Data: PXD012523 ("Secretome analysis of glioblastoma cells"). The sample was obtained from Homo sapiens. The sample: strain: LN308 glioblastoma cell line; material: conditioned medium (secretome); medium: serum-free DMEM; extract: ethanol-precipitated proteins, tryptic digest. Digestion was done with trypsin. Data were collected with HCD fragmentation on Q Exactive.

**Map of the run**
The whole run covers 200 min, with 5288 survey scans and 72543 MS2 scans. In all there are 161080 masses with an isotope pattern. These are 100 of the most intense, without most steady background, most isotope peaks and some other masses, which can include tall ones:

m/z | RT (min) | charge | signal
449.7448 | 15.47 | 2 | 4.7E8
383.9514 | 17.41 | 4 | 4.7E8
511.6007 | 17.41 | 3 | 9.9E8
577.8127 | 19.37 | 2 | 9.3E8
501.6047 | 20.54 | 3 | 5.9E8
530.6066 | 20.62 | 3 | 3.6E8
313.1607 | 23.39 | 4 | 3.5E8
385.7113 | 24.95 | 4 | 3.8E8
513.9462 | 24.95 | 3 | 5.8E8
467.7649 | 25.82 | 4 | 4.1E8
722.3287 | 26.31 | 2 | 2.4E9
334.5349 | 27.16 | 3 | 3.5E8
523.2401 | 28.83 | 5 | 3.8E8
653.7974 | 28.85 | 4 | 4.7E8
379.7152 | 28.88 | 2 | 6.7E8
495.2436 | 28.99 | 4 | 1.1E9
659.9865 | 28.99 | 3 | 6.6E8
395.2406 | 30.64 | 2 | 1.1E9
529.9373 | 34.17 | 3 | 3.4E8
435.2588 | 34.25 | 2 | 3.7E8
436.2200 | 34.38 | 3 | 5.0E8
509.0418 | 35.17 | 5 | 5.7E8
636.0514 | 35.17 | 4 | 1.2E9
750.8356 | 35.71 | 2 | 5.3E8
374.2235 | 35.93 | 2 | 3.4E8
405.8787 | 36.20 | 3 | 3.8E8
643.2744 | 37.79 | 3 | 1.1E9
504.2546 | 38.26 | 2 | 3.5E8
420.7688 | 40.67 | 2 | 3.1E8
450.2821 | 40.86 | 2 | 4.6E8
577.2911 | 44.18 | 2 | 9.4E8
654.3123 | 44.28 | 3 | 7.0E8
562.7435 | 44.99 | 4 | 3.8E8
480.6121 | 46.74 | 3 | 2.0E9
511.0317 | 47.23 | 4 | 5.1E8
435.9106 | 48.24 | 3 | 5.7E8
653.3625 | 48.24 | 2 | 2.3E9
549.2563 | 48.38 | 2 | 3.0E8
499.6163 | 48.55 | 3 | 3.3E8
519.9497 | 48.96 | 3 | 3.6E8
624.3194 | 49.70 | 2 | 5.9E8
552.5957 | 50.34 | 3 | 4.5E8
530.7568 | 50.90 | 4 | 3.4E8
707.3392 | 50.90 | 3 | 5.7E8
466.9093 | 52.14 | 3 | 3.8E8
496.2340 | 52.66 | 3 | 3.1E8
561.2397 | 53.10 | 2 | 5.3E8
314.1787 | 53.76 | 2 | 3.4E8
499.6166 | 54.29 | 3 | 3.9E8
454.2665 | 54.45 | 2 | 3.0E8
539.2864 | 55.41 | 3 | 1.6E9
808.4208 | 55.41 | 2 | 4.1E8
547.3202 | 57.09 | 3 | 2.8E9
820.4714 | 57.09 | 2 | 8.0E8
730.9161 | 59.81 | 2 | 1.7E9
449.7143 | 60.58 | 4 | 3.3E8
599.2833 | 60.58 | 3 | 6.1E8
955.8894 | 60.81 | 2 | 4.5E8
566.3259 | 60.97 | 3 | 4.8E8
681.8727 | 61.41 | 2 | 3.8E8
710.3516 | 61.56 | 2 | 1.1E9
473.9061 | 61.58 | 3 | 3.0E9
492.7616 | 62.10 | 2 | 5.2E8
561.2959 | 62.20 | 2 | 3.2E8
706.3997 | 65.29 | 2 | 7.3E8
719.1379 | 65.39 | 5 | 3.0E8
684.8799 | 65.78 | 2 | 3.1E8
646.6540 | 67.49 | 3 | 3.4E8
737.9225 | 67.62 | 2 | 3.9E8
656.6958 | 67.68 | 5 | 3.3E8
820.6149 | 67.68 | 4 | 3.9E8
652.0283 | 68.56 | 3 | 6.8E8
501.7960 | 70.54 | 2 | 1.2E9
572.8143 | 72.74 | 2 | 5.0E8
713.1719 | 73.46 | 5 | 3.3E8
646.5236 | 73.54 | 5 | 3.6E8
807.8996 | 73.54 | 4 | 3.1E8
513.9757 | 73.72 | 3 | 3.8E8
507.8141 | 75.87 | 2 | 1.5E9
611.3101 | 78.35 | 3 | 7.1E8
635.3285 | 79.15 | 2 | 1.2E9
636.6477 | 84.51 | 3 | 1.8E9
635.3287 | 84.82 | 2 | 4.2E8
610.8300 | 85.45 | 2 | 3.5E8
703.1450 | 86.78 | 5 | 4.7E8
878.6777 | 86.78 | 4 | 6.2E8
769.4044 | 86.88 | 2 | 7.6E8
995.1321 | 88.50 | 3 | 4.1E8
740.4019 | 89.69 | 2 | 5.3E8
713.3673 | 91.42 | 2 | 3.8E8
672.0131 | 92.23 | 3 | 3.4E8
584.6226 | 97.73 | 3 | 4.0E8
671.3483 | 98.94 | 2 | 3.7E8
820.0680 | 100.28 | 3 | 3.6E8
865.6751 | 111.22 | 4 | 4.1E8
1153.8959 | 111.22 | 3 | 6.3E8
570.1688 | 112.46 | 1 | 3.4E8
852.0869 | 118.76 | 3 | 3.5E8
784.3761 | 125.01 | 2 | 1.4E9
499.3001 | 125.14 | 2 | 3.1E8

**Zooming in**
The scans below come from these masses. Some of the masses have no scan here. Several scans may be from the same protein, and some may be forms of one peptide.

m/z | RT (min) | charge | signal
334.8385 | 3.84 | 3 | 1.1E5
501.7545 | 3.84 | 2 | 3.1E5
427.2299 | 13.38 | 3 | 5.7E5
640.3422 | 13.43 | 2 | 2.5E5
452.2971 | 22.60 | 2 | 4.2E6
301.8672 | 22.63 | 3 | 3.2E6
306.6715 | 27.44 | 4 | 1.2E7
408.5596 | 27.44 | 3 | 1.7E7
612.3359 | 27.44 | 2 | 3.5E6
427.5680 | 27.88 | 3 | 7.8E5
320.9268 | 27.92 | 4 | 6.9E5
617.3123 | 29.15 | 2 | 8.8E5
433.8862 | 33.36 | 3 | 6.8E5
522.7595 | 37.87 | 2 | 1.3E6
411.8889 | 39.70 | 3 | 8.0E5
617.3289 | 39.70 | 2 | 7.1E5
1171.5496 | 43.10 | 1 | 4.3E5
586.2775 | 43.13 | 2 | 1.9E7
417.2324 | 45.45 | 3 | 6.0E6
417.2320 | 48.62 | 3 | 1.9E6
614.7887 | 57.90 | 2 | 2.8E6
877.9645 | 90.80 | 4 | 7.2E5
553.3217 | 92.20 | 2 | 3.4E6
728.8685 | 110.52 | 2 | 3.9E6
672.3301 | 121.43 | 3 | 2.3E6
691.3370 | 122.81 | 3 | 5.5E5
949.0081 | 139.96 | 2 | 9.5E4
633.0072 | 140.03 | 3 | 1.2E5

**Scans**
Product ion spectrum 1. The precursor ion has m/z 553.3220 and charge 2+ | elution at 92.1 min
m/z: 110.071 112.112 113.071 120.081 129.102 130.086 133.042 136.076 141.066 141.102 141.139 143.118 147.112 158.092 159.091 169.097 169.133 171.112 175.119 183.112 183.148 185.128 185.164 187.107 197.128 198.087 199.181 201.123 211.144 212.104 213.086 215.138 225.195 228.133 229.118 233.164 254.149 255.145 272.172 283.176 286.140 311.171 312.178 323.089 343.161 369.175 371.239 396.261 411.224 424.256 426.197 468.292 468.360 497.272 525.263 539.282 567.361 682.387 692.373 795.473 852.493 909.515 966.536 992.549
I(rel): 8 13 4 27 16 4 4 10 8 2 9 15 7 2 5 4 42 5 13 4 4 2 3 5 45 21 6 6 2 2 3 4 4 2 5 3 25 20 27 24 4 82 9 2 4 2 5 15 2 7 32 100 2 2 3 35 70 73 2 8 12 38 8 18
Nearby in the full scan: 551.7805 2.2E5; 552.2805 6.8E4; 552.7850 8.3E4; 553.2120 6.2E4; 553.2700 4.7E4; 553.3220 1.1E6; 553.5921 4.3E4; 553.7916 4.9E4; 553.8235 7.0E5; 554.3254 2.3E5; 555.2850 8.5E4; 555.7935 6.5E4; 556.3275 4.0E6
Top candidate: LPRTLYSQK
Estimated confidence: very weak, 35%
Close rivals: none
From: Leukocyte immunoglobulin-like receptor subfamily B member 5 (LILRB5, O75023), if the peptide is right
Assigned peaks: 129.102 y1-18 | 130.086 y1-17 | 136.076 Y immonium | 147.112 y1 | 183.148 a2 | 211.144 b2 | 371.239 RTL internal | 468.292 b4 | 525.263 y4 | 992.549 y8

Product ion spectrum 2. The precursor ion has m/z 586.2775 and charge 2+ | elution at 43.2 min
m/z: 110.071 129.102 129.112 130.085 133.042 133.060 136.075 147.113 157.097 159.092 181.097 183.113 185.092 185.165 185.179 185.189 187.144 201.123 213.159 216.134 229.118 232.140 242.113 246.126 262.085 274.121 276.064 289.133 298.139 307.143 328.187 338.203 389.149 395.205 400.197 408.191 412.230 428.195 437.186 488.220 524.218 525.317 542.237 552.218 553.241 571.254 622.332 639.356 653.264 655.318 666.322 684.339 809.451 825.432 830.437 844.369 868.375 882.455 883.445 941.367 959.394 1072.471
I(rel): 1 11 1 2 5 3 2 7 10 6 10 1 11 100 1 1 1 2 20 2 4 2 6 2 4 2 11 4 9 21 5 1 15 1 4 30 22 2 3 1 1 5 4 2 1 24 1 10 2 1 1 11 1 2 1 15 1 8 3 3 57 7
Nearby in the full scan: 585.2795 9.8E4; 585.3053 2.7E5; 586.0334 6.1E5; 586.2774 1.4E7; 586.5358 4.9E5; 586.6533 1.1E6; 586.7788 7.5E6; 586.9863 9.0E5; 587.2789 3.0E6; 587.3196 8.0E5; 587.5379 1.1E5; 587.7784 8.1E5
Top candidate: VIDC(cam)LYTC(cam)K
Estimated confidence: very strong, 99%
Close rivals: none
From: Calsyntenin-1 (CLSTN1, O94985)
Assigned peaks: 129.102 y1-18 | 130.085 y1-17 | 133.042 C(cam) immonium | 136.075 Y immonium | 147.113 y1 | 185.165 a2 | 201.123 ID-28 internal | 213.159 b2 | 229.118 ID internal | 246.126 C(cam)L-28 internal | 262.085 TC(cam) internal | 274.121 C(cam)L internal | 276.064 DC(cam) internal | 289.133 y2-18 | 307.143 y2 | 328.187 b3 | 389.149 IDC(cam) internal | 408.191 y3 | 437.186 C(cam)LY internal | 488.220 b4 | 553.241 y4-18 | 571.254 y4 | 666.322 y5-18 | 684.339 y5 | 844.369 y6 | 959.394 y7 | 1072.471 y8

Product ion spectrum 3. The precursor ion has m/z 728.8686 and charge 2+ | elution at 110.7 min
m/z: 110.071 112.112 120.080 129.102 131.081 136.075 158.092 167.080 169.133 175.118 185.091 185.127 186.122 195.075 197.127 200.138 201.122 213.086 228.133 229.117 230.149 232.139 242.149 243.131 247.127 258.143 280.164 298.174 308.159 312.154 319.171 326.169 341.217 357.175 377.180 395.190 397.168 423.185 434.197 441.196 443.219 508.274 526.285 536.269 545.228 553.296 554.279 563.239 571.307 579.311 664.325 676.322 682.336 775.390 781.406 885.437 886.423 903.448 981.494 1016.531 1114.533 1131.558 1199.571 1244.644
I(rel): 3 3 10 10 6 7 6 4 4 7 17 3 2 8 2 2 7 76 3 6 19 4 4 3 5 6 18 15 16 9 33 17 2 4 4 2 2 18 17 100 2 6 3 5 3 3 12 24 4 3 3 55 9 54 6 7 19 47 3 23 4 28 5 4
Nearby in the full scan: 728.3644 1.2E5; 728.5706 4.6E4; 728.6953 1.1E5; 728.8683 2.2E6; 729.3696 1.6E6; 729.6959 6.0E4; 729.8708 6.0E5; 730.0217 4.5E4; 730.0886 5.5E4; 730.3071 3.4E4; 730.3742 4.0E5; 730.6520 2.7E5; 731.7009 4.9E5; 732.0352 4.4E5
Top candidate: (+26)-EGLDLQVLEDSGR
Estimated confidence: moderate, 80%
Close rivals: none
From: Calsyntenin-1 (CLSTN1, O94985), if the peptide is right
Assigned peaks: 158.092 y1-17 | 175.118 y1 | 185.091 a2 | 195.075 b2-18 | 200.138 QV-28 internal | 201.122 LD-28 internal | 213.086 b2 | 228.133 QV internal | 229.117 LD internal | 232.139 y2 | 242.149 LQ internal | 243.131 LE internal | 298.174 a3 | 308.159 b3-18 | 319.171 y3 | 326.169 b3 | 341.217 LQV internal | 357.175 DLQ internal | 423.185 b4-18 | 434.197 y4 | 441.196 b4 | 443.219 y8-18^2 | 526.285 a5 | 536.269 b5-18 | 545.228 y5-18 | 554.279 b5 | 563.239 y5 | 664.325 b6-18 | 676.322 y6 | 682.336 b6 | 775.390 y7 | 781.406 b7 | 885.437 y8-18 | 886.423 y8-17 | 903.448 y8 | 1016.531 y9 | 1114.533 y10-17 | 1131.558 y10 | 1244.644 y11

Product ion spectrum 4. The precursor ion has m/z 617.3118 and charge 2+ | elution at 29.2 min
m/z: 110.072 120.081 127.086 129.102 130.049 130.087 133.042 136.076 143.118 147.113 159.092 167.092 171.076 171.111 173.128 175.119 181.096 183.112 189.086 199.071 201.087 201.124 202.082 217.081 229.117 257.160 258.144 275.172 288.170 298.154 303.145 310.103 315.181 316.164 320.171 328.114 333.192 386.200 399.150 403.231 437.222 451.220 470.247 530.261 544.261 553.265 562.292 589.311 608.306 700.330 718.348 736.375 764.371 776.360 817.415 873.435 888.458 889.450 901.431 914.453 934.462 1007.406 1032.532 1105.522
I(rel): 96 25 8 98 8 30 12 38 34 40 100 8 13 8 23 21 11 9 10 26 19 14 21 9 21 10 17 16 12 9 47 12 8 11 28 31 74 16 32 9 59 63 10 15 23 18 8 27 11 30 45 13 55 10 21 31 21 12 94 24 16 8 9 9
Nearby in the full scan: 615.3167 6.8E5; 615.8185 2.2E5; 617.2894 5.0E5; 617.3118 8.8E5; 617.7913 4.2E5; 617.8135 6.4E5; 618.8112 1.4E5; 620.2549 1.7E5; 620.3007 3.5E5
Top candidate: YRPAEFHWK
Estimated confidence: very strong, 98%
Close rivals: none
From: Calsyntenin-1 (CLSTN1, O94985)
Assigned peaks: 110.072 H immonium | 120.081 F immonium | 129.102 y1-18 | 130.087 y1-17 | 136.076 Y immonium | 147.113 y1 | 159.092 W immonium | 201.087 AE internal | 303.145 b2-17 | 315.181 y2-18 | 316.164 y2-17 | 320.171 b2 | 333.192 y2 | 451.220 b7^2 | 470.247 y3 | 544.261 b8^2 | 608.306 precursor-18^2 | 736.375 a6 | 764.371 b6 | 873.435 a7 | 901.431 b7 | 914.453 y7
Probably co-isolated: ESEAVEWQQK (2+), giving 217.081 b2 | 275.172 y2 | 403.231 y3 | 589.311 y4 | 718.348 y5 | 817.415 y6 | 888.458 y7

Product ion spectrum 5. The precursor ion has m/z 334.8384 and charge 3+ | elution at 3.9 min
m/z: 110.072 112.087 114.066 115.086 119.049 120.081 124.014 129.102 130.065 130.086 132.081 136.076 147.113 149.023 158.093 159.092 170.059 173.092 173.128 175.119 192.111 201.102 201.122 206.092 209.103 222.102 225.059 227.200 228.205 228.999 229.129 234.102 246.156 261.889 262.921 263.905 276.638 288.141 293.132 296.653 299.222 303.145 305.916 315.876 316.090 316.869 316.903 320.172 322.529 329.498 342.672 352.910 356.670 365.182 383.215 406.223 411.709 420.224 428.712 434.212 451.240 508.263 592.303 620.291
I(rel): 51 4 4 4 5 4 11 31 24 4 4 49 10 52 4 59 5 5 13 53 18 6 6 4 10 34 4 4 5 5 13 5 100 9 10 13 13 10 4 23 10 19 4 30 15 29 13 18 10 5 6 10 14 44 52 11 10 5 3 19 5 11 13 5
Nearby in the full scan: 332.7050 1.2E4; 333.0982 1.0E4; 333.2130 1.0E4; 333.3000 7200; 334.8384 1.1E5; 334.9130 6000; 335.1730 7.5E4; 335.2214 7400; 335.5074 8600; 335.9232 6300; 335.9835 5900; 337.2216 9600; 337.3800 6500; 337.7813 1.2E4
Top candidate: YRNWHAR
Estimated confidence: very strong, 99%
Close rivals: none
From: Calsyntenin-1 (CLSTN1, O94985)
Assigned peaks: 110.072 H immonium | 112.087 R-17 immonium | 136.076 Y immonium | 158.093 y1-17 | 159.092 W immonium | 175.119 y1 | 192.111 y3^2 | 209.103 HA internal | 229.129 y2-17 | 246.156 y2 | 276.638 y4-17^2 | 303.145 b2-17 | 320.172 b2 | 383.215 y3 | 406.223 a3 | 411.709 y6-17^2 | 420.224 y6^2 | 434.212 b3 | 592.303 a4 | 620.291 b4

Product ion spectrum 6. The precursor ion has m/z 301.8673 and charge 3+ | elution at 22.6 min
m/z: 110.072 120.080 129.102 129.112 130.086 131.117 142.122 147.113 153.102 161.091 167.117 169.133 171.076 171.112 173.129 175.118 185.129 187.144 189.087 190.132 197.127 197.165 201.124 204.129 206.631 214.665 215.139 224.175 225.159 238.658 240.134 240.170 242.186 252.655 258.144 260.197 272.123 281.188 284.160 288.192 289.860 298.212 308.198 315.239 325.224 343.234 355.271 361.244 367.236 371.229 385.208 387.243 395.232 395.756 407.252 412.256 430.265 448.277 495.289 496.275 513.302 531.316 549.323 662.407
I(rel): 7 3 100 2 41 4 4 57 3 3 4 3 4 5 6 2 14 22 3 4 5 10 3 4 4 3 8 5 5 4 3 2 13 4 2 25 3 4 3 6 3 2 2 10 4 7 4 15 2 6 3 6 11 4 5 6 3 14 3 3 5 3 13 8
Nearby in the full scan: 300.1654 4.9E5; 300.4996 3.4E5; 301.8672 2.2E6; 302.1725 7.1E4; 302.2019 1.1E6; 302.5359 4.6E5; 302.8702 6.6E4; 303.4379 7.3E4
Top candidate: LKITSTIK
Estimated confidence: very strong, 99%
Close rivals: none
From: Calsyntenin-1 (CLSTN1, O94985)
Assigned peaks: 129.102 y1-18 | 130.086 y1-17 | 147.113 y1 | 161.091 TS-28 internal | 169.133 b3-18^2 | 171.076 TS-18 internal | 187.144 IT-28 internal | 189.087 TS internal | 197.127 IT-18 internal | 215.139 IT internal | 224.175 b2-18 | 225.159 b2-17 | 242.186 b2 | 260.197 y2 | 343.234 y3-18 | 355.271 b3 | 361.244 y3 | 387.243 y7-17^2 | 395.756 y7^2 | 430.265 y4-18 | 448.277 y4 | 531.316 y5-18 | 549.323 y5 | 662.407 y6

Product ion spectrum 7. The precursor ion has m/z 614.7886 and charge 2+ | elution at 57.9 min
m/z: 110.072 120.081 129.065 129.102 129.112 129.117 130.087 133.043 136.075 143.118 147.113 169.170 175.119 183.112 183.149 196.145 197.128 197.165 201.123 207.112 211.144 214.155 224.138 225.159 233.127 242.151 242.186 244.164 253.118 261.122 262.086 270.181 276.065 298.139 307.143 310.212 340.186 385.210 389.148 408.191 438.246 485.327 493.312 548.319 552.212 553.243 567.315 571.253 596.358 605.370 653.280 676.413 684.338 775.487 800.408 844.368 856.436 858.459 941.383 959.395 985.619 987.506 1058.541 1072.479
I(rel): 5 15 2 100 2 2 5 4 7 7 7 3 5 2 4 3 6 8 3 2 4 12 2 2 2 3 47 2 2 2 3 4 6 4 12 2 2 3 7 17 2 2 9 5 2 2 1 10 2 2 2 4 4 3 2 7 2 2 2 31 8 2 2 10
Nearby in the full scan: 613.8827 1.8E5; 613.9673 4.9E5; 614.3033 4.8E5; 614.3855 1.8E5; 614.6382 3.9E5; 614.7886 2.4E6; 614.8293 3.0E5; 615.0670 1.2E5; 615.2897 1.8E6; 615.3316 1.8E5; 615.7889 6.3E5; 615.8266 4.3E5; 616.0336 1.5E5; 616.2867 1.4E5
Relative to scan 2, this peptide measures about 57.02 Da heavier. The peaks in common include scan 2's y1, y2, y3, y4, y5, y6, y7 and y8. Moved by the same mass: that scan's b2 to 270.181, b3 to 385.210.
Top candidate: (cam)-VIDC(cam)LYTC(cam)K
Estimated confidence: strong, 85%
Close rivals: none
From: Calsyntenin-1 (CLSTN1, O94985)
Assigned peaks: 129.102 a1 | 130.087 y1-17 | 133.043 C(cam) immonium | 136.075 Y immonium | 147.113 y1 | 242.186 a2 | 262.086 TC(cam) internal | 270.181 b2 | 276.065 DC(cam) internal | 307.143 y2 | 385.210 b3 | 389.148 IDC(cam) internal | 408.191 y3 | 552.212 DC(cam)LY internal | 553.243 y4-18 | 571.253 y4 | 684.338 y5 | 844.368 y6 | 941.383 y7-18 | 959.395 y7 | 1072.479 y8

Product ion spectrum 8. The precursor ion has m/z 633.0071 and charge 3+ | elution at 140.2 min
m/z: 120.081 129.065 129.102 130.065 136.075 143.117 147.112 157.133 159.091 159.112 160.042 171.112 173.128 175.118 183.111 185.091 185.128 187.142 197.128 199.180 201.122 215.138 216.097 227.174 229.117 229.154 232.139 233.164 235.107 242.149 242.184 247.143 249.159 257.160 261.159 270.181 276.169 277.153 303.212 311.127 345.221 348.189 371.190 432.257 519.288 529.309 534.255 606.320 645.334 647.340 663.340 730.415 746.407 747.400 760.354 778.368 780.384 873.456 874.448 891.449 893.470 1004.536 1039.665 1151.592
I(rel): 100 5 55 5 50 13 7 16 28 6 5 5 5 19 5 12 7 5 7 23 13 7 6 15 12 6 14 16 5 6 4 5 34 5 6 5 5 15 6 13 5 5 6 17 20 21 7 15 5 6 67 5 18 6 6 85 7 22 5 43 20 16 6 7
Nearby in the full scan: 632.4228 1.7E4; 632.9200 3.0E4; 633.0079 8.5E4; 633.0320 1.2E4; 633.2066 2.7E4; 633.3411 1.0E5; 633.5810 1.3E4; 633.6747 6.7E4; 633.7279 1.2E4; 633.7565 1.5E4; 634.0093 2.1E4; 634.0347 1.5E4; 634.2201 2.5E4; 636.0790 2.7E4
Top candidate: LYAADIVFLLDGSSSIGR
Estimated confidence: very strong, 99%
Close rivals: none
From: Collagen alpha-1(VII) chain (COL7A1, Q02388)
Assigned peaks: 120.081 F immonium | 136.075 Y immonium | 143.117 IG-28 internal | 171.112 IG internal | 173.128 SI-28 internal | 175.118 y1 | 183.111 SI-18 internal | 199.180 LL-28 internal | 201.122 SI internal | 227.174 LL internal | 229.117 DI internal | 232.139 y2 | 233.164 FL-28 internal | 235.107 YA internal | 247.143 VF internal | 249.159 a2 | 261.159 FL internal | 277.153 b2 | 345.221 y3 | 348.189 b3 | 371.190 AADI internal | 432.257 y4 | 519.288 y5 | 534.255 b5 | 606.320 y6 | 645.334 y7-18 | 647.340 b6 | 663.340 y7 | 746.407 b7 | 760.354 y8-18 | 778.368 y8 | 891.449 y9 | 893.470 b8 | 1004.536 y10 | 1151.592 y11

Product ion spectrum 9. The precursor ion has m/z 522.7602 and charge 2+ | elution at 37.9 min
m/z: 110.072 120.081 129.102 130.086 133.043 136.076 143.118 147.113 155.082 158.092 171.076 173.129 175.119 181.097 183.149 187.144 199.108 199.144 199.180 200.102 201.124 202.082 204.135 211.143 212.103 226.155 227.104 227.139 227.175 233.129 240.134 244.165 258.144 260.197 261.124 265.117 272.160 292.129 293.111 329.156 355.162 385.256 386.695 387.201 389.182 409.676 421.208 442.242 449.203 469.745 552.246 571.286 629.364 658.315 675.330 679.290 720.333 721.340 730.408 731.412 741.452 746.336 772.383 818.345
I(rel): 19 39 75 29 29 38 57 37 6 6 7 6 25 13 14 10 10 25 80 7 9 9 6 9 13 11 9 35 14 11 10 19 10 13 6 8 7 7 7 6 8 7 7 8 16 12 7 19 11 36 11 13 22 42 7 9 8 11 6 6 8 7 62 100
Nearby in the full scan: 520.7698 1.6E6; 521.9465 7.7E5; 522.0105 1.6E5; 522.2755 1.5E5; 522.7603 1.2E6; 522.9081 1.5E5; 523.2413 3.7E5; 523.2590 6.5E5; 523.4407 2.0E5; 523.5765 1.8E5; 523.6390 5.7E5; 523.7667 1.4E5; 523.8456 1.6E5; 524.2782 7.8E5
Top candidate: LIC(cam)SELN(-nh3)GR
Estimated confidence: moderate, 70%
Close rivals: none
From: Calsyntenin-1 (CLSTN1, O94985), if the peptide is right
Assigned peaks: 133.043 C(cam) immonium | 158.092 y1-17 | 175.119 y1 | 199.180 a2 | 227.175 b2 | 329.156 y3 | 387.201 b3 | 409.676 y7^2 | 442.242 y4 | 571.286 y5 | 658.315 y6 | 818.345 y7

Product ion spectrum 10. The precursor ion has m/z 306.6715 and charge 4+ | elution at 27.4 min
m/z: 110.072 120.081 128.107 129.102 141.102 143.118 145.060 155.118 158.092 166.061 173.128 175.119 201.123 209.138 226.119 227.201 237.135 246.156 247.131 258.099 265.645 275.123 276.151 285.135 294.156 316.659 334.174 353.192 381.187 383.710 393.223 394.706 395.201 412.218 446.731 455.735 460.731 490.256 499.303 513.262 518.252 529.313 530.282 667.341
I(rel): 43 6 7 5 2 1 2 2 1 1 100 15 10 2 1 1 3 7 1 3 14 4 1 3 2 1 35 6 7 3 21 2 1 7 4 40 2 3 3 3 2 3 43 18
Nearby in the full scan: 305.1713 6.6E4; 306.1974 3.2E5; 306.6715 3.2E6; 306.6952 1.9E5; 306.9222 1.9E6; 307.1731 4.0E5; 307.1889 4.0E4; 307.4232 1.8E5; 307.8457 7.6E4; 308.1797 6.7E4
Top candidate: ISLSGVHHFAR
Estimated confidence: very strong, 99%
Close rivals: none
From: Calsyntenin-1 (CLSTN1, O94985)
Assigned peaks: 110.072 H immonium | 120.081 F immonium | 145.060 SG internal | 158.092 y1-17 | 173.128 a2 | 175.119 y1 | 201.123 b2 | 209.138 VH-28 internal | 237.135 VH internal | 246.156 y2 | 247.131 HH-28 internal | 265.645 y4^2 | 275.123 HH internal | 285.135 HF internal | 294.156 GVH internal | 334.174 y5^2 | 381.187 SGVH internal | 383.710 y6^2 | 393.223 y3 | 412.218 y7^2 | 446.731 y8-18^2 | 455.735 y8^2 | 530.282 y4 | 667.341 y5

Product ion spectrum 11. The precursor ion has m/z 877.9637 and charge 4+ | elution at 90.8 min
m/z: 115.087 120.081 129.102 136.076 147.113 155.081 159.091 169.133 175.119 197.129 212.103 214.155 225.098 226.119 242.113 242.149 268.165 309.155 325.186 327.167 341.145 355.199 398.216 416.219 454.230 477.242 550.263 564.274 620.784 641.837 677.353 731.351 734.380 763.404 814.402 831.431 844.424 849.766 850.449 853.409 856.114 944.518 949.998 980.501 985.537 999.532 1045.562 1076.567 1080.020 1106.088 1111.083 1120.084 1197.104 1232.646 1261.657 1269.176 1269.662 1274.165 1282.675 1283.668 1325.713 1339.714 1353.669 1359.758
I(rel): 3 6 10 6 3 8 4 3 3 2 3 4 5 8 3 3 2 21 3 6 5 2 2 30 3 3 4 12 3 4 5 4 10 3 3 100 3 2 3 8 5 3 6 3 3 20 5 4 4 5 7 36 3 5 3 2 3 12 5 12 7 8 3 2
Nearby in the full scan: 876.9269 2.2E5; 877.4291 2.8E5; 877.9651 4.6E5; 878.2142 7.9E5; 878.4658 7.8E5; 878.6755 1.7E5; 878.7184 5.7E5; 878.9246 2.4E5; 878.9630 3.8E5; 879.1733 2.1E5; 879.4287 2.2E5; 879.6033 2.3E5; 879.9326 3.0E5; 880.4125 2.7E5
Top candidate: ASSYILSWRPLRGPGQEVPGSPQTLPGISSSQR
Estimated confidence: strong, 90%
Close rivals: none
From: Collagen alpha-1(VII) chain (COL7A1, Q02388)
Assigned peaks: 136.076 Y immonium | 155.081 GP internal | 159.091 W immonium | 169.133 VP-28 internal | 175.119 y1 | 197.129 VP internal | 212.103 GPG internal | 226.119 PQ internal | 242.113 PGS internal | 268.165 LPG internal | 309.155 PQT-18 internal | 327.167 PQT internal | 355.199 PGIS internal | 416.219 y8^2 | 454.230 QEVP internal | 477.242 y4 | 564.274 y5 | 677.353 y6 | 734.380 y7 | 814.402 y8-17 | 831.431 y8 | 944.518 y9 | 949.998 b17^2 | 999.532 b18^2 | 1045.562 y10 | 1076.567 b20^2 | 1111.083 b21-18^2 | 1120.084 b21^2 | 1232.646 b23^2 | 1274.165 b24-18^2 | 1339.714 b25^2

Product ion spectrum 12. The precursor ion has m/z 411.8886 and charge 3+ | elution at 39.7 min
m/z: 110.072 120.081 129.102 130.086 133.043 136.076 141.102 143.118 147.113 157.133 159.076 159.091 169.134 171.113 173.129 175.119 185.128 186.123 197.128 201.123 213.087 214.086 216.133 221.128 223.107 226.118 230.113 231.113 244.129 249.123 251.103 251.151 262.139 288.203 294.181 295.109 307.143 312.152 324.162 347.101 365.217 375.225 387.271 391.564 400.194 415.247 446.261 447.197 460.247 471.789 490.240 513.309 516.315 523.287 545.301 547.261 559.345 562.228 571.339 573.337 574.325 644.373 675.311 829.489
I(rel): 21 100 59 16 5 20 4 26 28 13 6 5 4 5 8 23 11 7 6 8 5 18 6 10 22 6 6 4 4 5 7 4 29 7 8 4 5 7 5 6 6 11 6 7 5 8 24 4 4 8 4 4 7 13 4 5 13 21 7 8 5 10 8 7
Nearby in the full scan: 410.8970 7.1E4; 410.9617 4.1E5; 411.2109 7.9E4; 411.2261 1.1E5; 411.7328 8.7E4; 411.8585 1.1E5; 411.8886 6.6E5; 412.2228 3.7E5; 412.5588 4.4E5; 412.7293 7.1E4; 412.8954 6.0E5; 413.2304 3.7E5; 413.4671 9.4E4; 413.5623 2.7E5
Top candidate: SKAC(cam)DILAIDK
Estimated confidence: very strong, 99%
Close rivals: none
From: DNA fragmentation factor subunit alpha (DFFA, O00273)
Assigned peaks: 129.102 y1-18 | 130.086 y1-17 | 133.043 C(cam) immonium | 147.113 y1 | 216.133 b2 | 244.129 y2-18 | 262.139 y2 | 347.101 AC(cam)D internal | 375.225 y3 | 446.261 y4 | 447.197 b4 | 559.345 y5 | 562.228 b5 | 675.311 b6

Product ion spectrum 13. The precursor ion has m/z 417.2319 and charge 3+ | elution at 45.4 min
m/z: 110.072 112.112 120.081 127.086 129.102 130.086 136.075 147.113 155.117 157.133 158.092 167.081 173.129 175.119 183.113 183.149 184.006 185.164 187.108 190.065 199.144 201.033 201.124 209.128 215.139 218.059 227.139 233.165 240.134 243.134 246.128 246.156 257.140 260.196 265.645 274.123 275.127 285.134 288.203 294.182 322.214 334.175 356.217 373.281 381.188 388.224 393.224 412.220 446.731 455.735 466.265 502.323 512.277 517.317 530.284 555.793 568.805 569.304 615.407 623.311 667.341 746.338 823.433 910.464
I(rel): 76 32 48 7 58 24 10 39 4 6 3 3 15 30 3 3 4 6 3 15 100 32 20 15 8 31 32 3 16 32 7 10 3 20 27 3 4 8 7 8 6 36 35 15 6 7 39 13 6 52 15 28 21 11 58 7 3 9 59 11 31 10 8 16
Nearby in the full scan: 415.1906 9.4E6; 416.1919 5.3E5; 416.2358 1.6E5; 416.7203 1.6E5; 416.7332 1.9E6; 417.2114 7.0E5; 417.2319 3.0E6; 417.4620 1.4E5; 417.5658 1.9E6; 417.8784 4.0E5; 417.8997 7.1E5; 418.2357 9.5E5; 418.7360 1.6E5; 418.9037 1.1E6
Compared with scan 10, the neutral mass is about 26.02 Da heavier. Recurring here: that scan's y2, y3, y4, y4^2, y5, y5^2, y7^2 and y8^2. Moved by the same mass: scan 10's b2 to 227.139.
Top candidate: (+26)-ISLSGVHHFAR
Estimated confidence: strong, 85%
Close rivals: none
From: Calsyntenin-1 (CLSTN1, O94985)
Assigned peaks: 110.072 H immonium | 112.112 a1 | 120.081 F immonium | 158.092 y1-17 | 173.129 SL-28 internal | 175.119 y1 | 183.113 SL-18 internal | 199.144 a2 | 201.124 SL internal | 209.128 b2-18 | 227.139 b2 | 246.156 y2 | 257.140 HF-28 internal | 265.645 y4^2 | 275.127 HH internal | 285.134 HF internal | 322.214 b3-18 | 334.175 y5^2 | 381.188 SGVH internal | 393.224 y3 | 412.220 y7^2 | 446.731 y8-18^2 | 455.735 y8^2 | 466.265 b5-18 | 512.277 y9^2 | 530.284 y4 | 555.793 y10^2 | 667.341 y5 | 823.433 y7 | 910.464 y8

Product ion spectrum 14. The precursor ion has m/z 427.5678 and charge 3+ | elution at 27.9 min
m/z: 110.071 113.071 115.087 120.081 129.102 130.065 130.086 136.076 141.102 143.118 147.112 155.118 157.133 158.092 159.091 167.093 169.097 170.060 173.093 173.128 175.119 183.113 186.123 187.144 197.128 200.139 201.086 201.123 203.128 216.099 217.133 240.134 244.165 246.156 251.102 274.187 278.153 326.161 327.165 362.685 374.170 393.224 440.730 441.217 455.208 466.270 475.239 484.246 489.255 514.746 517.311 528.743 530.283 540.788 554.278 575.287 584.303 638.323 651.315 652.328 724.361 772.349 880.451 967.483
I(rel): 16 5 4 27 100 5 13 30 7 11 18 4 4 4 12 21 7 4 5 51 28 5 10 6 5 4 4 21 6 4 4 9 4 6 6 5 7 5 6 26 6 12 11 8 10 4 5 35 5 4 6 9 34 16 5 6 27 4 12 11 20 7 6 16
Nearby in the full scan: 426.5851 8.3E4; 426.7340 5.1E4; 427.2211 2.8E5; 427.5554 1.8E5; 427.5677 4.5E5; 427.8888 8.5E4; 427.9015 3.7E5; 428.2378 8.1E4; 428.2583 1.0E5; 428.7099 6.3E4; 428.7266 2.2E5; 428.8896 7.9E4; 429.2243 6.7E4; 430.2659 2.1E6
Relative to scan 10, this peptide measures about 57.02 Da heavier. The peaks in common include that scan's b2, y1, y2, y3 and y4. Shifted by that mass, divided by the ion's charge: scan 10's y5 to 724.361, y5^2 to 362.685, y7^2 to 440.730, y8^2 to 484.246.
Top candidate: ISLSGVH(cam)HFAR
Estimated confidence: strong, 90%
Close rivals: none
From: Calsyntenin-1 (CLSTN1, O94985)
Assigned peaks: 110.071 H immonium | 120.081 F immonium | 158.092 y1-17 | 173.128 a2 | 175.119 y1 | 183.113 b2-18 | 201.123 b2 | 246.156 y2 | 362.685 y5^2 | 393.224 y3 | 440.730 y7^2 | 475.239 y8-18^2 | 484.246 y8^2 | 530.283 y4 | 540.788 y9^2 | 584.303 y10^2 | 724.361 y5 | 880.451 y7 | 967.483 y8

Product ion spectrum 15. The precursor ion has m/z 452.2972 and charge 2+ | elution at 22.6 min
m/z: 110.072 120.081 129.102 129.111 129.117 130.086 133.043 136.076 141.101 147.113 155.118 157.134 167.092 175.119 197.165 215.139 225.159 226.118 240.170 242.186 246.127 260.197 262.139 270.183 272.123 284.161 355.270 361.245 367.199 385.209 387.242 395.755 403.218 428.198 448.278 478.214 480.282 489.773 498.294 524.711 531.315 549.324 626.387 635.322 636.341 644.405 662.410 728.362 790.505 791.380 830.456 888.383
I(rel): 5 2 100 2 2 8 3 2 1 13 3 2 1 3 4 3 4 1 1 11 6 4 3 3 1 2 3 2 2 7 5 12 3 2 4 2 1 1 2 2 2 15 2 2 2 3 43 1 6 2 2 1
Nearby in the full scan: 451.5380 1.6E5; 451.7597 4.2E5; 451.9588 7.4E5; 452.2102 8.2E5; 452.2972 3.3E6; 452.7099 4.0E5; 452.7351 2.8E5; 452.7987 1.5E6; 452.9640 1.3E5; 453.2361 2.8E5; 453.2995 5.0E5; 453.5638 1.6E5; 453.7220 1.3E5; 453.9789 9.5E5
The same neutral mass as scan 6, in a different charge state and at about the same time. Recurring here: scan 6's b3, y1, y2, y3, y4, y5, y6 and y7^2.
Top candidate: LKITSTIK
Estimated confidence: very strong, 99%
Close rivals: none
From: Calsyntenin-1 (CLSTN1, O94985)
Assigned peaks: 129.102 y1-18 | 130.086 y1-17 | 147.113 y1 | 215.139 IT internal | 225.159 b2-17 | 242.186 b2 | 260.197 y2 | 355.270 b3 | 361.245 y3 | 387.242 y7-17^2 | 395.755 y7^2 | 403.218 ITST internal | 448.278 y4 | 531.315 y5-18 | 549.324 y5 | 626.387 b6-18 | 662.410 y6 | 790.505 y7

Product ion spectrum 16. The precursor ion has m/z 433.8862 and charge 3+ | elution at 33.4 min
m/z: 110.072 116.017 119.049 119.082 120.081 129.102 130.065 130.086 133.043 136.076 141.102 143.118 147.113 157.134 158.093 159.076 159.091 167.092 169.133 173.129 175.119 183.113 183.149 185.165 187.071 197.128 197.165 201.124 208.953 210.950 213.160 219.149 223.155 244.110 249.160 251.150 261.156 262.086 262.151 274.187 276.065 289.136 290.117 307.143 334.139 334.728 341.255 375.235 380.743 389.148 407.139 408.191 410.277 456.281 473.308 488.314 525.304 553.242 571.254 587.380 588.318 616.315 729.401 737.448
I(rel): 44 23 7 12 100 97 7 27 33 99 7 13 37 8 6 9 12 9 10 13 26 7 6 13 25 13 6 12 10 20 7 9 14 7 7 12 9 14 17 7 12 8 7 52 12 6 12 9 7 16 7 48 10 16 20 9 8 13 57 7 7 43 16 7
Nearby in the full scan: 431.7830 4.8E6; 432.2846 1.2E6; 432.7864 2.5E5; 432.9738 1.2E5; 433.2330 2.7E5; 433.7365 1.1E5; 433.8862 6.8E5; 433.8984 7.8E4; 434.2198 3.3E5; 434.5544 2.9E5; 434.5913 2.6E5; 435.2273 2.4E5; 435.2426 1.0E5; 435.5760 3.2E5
Compared with scan 7, the neutral mass is about 71.07 Da heavier. The peaks in common include scan 7's y1, y2, y3 and y4. Shifted by that mass: that scan's b2 to 341.255 (b3 here), b3 to 456.281 (b4 here).
Top candidate: KVIDC(cam)LYTC(cam)K
Estimated confidence: very strong, 99%
Close rivals: none
From: Calsyntenin-1 (CLSTN1, O94985)
Assigned peaks: 129.102 y1-18 | 130.086 y1-17 | 133.043 C(cam) immonium | 136.076 Y immonium | 147.113 y1 | 290.117 y2-17 | 307.143 y2 | 341.255 b3 | 389.148 IDC(cam) internal | 408.191 y3 | 456.281 b4 | 553.242 y4-18 | 571.254 y4 | 588.318 a5 | 616.315 b5 | 729.401 b6

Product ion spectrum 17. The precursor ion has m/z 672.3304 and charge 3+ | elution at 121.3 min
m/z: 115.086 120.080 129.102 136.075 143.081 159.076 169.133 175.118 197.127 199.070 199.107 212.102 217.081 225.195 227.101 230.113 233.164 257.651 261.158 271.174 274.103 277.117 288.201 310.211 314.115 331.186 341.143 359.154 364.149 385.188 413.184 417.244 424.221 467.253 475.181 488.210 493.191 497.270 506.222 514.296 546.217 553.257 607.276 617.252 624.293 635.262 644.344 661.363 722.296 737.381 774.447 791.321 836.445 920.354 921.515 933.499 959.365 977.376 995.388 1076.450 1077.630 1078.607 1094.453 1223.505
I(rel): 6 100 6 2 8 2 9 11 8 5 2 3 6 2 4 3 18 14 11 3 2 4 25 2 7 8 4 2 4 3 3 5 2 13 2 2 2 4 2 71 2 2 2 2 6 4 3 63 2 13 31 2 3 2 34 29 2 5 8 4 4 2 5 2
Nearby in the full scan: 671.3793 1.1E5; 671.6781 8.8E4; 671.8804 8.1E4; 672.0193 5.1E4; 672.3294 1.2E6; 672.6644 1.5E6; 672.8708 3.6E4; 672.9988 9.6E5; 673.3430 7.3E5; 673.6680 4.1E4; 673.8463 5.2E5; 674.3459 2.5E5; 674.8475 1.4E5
Top candidate: AASEFESSEGVFLFPELR
Estimated confidence: very strong, 99%
Close rivals: none
From: Calsyntenin-1 (CLSTN1, O94985)
Assigned peaks: 115.086 a2 | 120.080 F immonium | 143.081 b2 | 159.076 AS internal | 175.118 y1 | 199.070 SE-18 internal | 199.107 PE-28 internal | 212.102 b3-18 | 217.081 SE internal | 227.101 PE internal | 230.113 b3 | 233.164 FL-28 internal | 257.651 y4^2 | 261.158 FL internal | 271.174 y2-17 | 274.103 SEG internal | 277.117 EF internal | 288.201 y2 | 331.186 y5^2 | 341.143 b4-18 | 359.154 b4 | 364.149 SEF internal | 417.244 y3 | 488.210 b5-18 | 493.191 SEFE internal | 497.270 y4-17 | 506.222 b5 | 514.296 y4 | 617.252 b6-18 | 635.262 b6 | 661.363 y5 | 722.296 b7 | 774.447 y6 | 791.321 b8-18 | 920.354 b9-18 | 921.515 y7 | 977.376 b10-18 | 995.388 b10 | 1076.450 b11-18 | 1094.453 b11 | 1223.505 b12-18

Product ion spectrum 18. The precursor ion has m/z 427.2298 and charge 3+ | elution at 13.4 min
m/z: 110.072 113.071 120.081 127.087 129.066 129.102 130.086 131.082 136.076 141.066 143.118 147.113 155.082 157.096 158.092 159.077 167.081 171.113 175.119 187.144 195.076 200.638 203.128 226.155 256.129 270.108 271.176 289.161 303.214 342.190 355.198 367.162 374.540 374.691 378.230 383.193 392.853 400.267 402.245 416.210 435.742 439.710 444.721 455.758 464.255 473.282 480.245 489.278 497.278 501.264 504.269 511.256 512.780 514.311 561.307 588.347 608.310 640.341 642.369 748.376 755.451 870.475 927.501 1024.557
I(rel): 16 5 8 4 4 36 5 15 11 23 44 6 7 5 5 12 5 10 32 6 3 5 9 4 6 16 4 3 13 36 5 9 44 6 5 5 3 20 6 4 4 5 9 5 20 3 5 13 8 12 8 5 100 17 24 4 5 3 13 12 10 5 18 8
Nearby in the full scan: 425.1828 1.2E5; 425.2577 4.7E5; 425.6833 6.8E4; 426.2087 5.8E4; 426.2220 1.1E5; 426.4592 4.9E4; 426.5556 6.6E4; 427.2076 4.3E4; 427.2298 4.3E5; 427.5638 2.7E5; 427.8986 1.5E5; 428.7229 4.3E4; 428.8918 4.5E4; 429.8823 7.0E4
Top candidate: ASPPGDLQNPKR
Estimated confidence: very strong, 99%
Close rivals: none
From: DNA fragmentation factor subunit alpha (DFFA, O00273)
Assigned peaks: 127.087 PG-28 internal | 131.082 a2 | 141.066 b2-18 | 155.082 PG internal | 158.092 y1-17 | 159.077 b2 | 175.119 y1 | 200.638 y3^2 | 226.155 PK internal | 256.129 b3 | 270.108 PGD internal | 303.214 y2 | 342.190 y9^3 | 367.162 PPGD internal | 374.540 y10^3 | 378.230 y6^2 | 383.193 PGDL internal | 400.267 y3 | 435.742 y7^2 | 464.255 y8^2 | 480.245 PPGDL internal | 497.278 y4-17 | 504.269 y9-17^2 | 512.780 y9^2 | 514.311 y4 | 561.307 y10^2 | 640.341 precursor^2 | 642.369 y5 | 755.451 y6 | 870.475 y7 | 927.501 y8 | 1024.557 y9

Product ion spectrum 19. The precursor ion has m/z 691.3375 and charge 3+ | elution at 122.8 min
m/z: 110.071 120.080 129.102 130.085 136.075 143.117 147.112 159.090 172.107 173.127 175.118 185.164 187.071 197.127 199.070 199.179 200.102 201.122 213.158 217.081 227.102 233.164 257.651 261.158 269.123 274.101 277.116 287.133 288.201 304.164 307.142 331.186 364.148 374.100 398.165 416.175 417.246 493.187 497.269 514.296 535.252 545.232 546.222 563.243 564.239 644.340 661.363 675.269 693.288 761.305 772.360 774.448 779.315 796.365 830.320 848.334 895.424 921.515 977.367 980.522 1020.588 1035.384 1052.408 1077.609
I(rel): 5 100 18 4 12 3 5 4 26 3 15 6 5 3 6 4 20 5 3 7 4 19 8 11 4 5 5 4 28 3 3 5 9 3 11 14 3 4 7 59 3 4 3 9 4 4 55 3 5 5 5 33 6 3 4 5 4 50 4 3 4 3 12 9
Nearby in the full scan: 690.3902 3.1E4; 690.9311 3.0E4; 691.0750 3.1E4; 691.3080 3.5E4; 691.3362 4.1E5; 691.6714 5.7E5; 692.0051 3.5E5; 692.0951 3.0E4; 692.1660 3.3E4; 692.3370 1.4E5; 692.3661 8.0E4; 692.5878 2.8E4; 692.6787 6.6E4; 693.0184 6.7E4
Against scan 17, the neutral mass is about 57.02 Da heavier. Shared peaks include scan 17's y2, y3, y4, y4^2, y5, y5^2, y6 and y7. Moved by the same mass: scan 17's b2 to 200.102, b3 to 287.133, b4 to 416.175, b5 to 563.243, b7 to 779.315.
Top candidate: (cam)-AASEFESSEGVFLFPELR
Estimated confidence: moderate, 70%
Close rivals: none
From: Calsyntenin-1 (CLSTN1, O94985), if the peptide is right
Assigned peaks: 120.080 F immonium | 172.107 a2 | 175.118 y1 | 187.071 EG internal | 199.070 SE-18 internal | 200.102 b2 | 217.081 SE internal | 227.102 PE internal | 233.164 FL-28 internal | 257.651 y4^2 | 261.158 FL internal | 269.123 b3-18 | 274.101 SEG internal | 277.116 EF internal | 287.133 b3 | 288.201 y2 | 304.164 GVF internal | 331.186 y5^2 | 364.148 SEF internal | 398.165 b4-18 | 416.175 b4 | 417.246 y3 | 493.187 SEFE internal | 497.269 y4-17 | 514.296 y4 | 535.252 a5 | 545.232 b5-18 | 563.243 b5 | 644.340 y5-17 | 661.363 y5 | 761.305 b7-18 | 774.448 y6 | 779.315 b7 | 848.334 b8-18 | 921.515 y7 | 1020.588 y8 | 1052.408 b10 | 1077.609 y9

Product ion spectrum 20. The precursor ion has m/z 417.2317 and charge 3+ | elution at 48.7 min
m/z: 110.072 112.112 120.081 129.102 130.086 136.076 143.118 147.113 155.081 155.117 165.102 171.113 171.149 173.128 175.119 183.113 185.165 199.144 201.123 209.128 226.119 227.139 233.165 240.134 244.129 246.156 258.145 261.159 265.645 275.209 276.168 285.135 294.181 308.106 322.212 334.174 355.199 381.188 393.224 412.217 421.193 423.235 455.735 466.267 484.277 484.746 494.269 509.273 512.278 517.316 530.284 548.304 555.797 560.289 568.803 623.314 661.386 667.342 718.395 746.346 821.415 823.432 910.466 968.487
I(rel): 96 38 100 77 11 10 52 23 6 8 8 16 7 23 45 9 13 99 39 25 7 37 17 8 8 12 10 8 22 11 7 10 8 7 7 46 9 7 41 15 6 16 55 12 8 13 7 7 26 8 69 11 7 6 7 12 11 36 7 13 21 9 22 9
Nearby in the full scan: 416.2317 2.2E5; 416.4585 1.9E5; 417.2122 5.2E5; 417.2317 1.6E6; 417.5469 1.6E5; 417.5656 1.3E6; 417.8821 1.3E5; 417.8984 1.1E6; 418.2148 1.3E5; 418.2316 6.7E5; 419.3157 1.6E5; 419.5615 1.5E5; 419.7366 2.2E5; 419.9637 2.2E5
Same precursor as scan 13, but 3 min later. The peaks in common include that scan's y5, y5^2, y7, y7^2, y8, y8^2, y9^2 and y10^2.
Top candidate: (+26)-ISLSGVHHFAR
Estimated confidence: strong, 85%
Close rivals: none
From: Calsyntenin-1 (CLSTN1, O94985)
Assigned peaks: 110.072 H immonium | 112.112 a1 | 120.081 F immonium | 173.128 SL-28 internal | 175.119 y1 | 183.113 SL-18 internal | 199.144 a2 | 201.123 SL internal | 209.128 b2-18 | 226.119 SGV-18 internal | 227.139 b2 | 240.134 LSG-18 internal | 244.129 SGV internal | 246.156 y2 | 258.145 LSG internal | 265.645 y4^2 | 285.135 HF internal | 322.212 b3-18 | 334.174 y5^2 | 381.188 SGVH internal | 393.224 y3 | 412.217 y7^2 | 455.735 y8^2 | 466.267 b5-18 | 484.277 b5 | 512.278 y9^2 | 530.284 y4 | 555.797 y10^2 | 667.342 y5 | 823.432 y7 | 910.466 y8

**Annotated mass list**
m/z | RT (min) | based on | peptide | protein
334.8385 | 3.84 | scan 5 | YRNWHAR | CLSTN1
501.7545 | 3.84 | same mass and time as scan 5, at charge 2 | YRNWHAR | CLSTN1
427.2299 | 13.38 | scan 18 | ASPPGDLQNPKR | DFFA
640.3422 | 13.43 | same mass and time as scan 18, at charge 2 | ASPPGDLQNPKR | DFFA
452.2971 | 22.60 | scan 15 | LKITSTIK | CLSTN1
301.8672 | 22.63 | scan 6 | LKITSTIK | CLSTN1
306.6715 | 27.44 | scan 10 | ISLSGVHHFAR | CLSTN1
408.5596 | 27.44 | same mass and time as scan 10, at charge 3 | ISLSGVHHFAR | CLSTN1
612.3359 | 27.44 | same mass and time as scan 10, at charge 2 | ISLSGVHHFAR | CLSTN1
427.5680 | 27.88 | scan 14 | ISLSGVH(cam)HFAR | CLSTN1
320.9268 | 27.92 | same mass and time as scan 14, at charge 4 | ISLSGVH(cam)HFAR | CLSTN1
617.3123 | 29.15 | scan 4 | YRPAEFHWK | CLSTN1
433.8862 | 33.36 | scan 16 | KVIDC(cam)LYTC(cam)K | CLSTN1
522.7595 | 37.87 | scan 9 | LIC(cam)SELN(-nh3)GR (uncertain) | CLSTN1, if the peptide is right
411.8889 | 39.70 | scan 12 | SKAC(cam)DILAIDK | DFFA
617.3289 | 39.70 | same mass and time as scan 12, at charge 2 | SKAC(cam)DILAIDK | DFFA
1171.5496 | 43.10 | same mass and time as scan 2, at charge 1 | VIDC(cam)LYTC(cam)K | CLSTN1
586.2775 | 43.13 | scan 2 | VIDC(cam)LYTC(cam)K | CLSTN1
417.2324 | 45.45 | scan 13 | (+26)-ISLSGVHHFAR | CLSTN1
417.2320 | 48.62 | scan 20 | (+26)-ISLSGVHHFAR | CLSTN1
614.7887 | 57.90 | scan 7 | (cam)-VIDC(cam)LYTC(cam)K | CLSTN1
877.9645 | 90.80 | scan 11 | ASSYILSWRPLRGPGQEVPGSPQTLPGISSSQR | COL7A1
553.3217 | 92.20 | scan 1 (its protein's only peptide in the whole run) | LPRTLYSQK (only a guess) | LILRB5, if the peptide is right (rests on one peptide)
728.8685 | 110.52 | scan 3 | (+26)-EGLDLQVLEDSGR (uncertain) | CLSTN1, if the peptide is right
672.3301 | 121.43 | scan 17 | AASEFESSEGVFLFPELR | CLSTN1
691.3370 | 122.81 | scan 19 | (cam)-AASEFESSEGVFLFPELR (uncertain) | CLSTN1, if the peptide is right
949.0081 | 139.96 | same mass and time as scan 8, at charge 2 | LYAADIVFLLDGSSSIGR | COL7A1
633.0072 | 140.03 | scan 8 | LYAADIVFLLDGSSSIGR | COL7A1

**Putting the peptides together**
- Scans 2, 4, 5, 6, 7, 10, 13, 14, 15, 16, 17 and 20: 7 peptides of Calsyntenin-1 (CLSTN1, O94985). These scans cover residues 441-449, 553-562, 621-628, 655-683 and 777-783 of its 981 residues. Scans 3, 9 and 19 may belong here too.
- Scans 8 and 11: 2 peptides of Collagen alpha-1(VII) chain (COL7A1, Q02388). These scans cover residues 34-51 and 982-1014 of its 2944 residues.
- Scans 12 and 18: 2 peptides of DNA fragmentation factor subunit alpha (DFFA, O00273). These scans cover residues 44-54 and 314-325 of its 331 residues.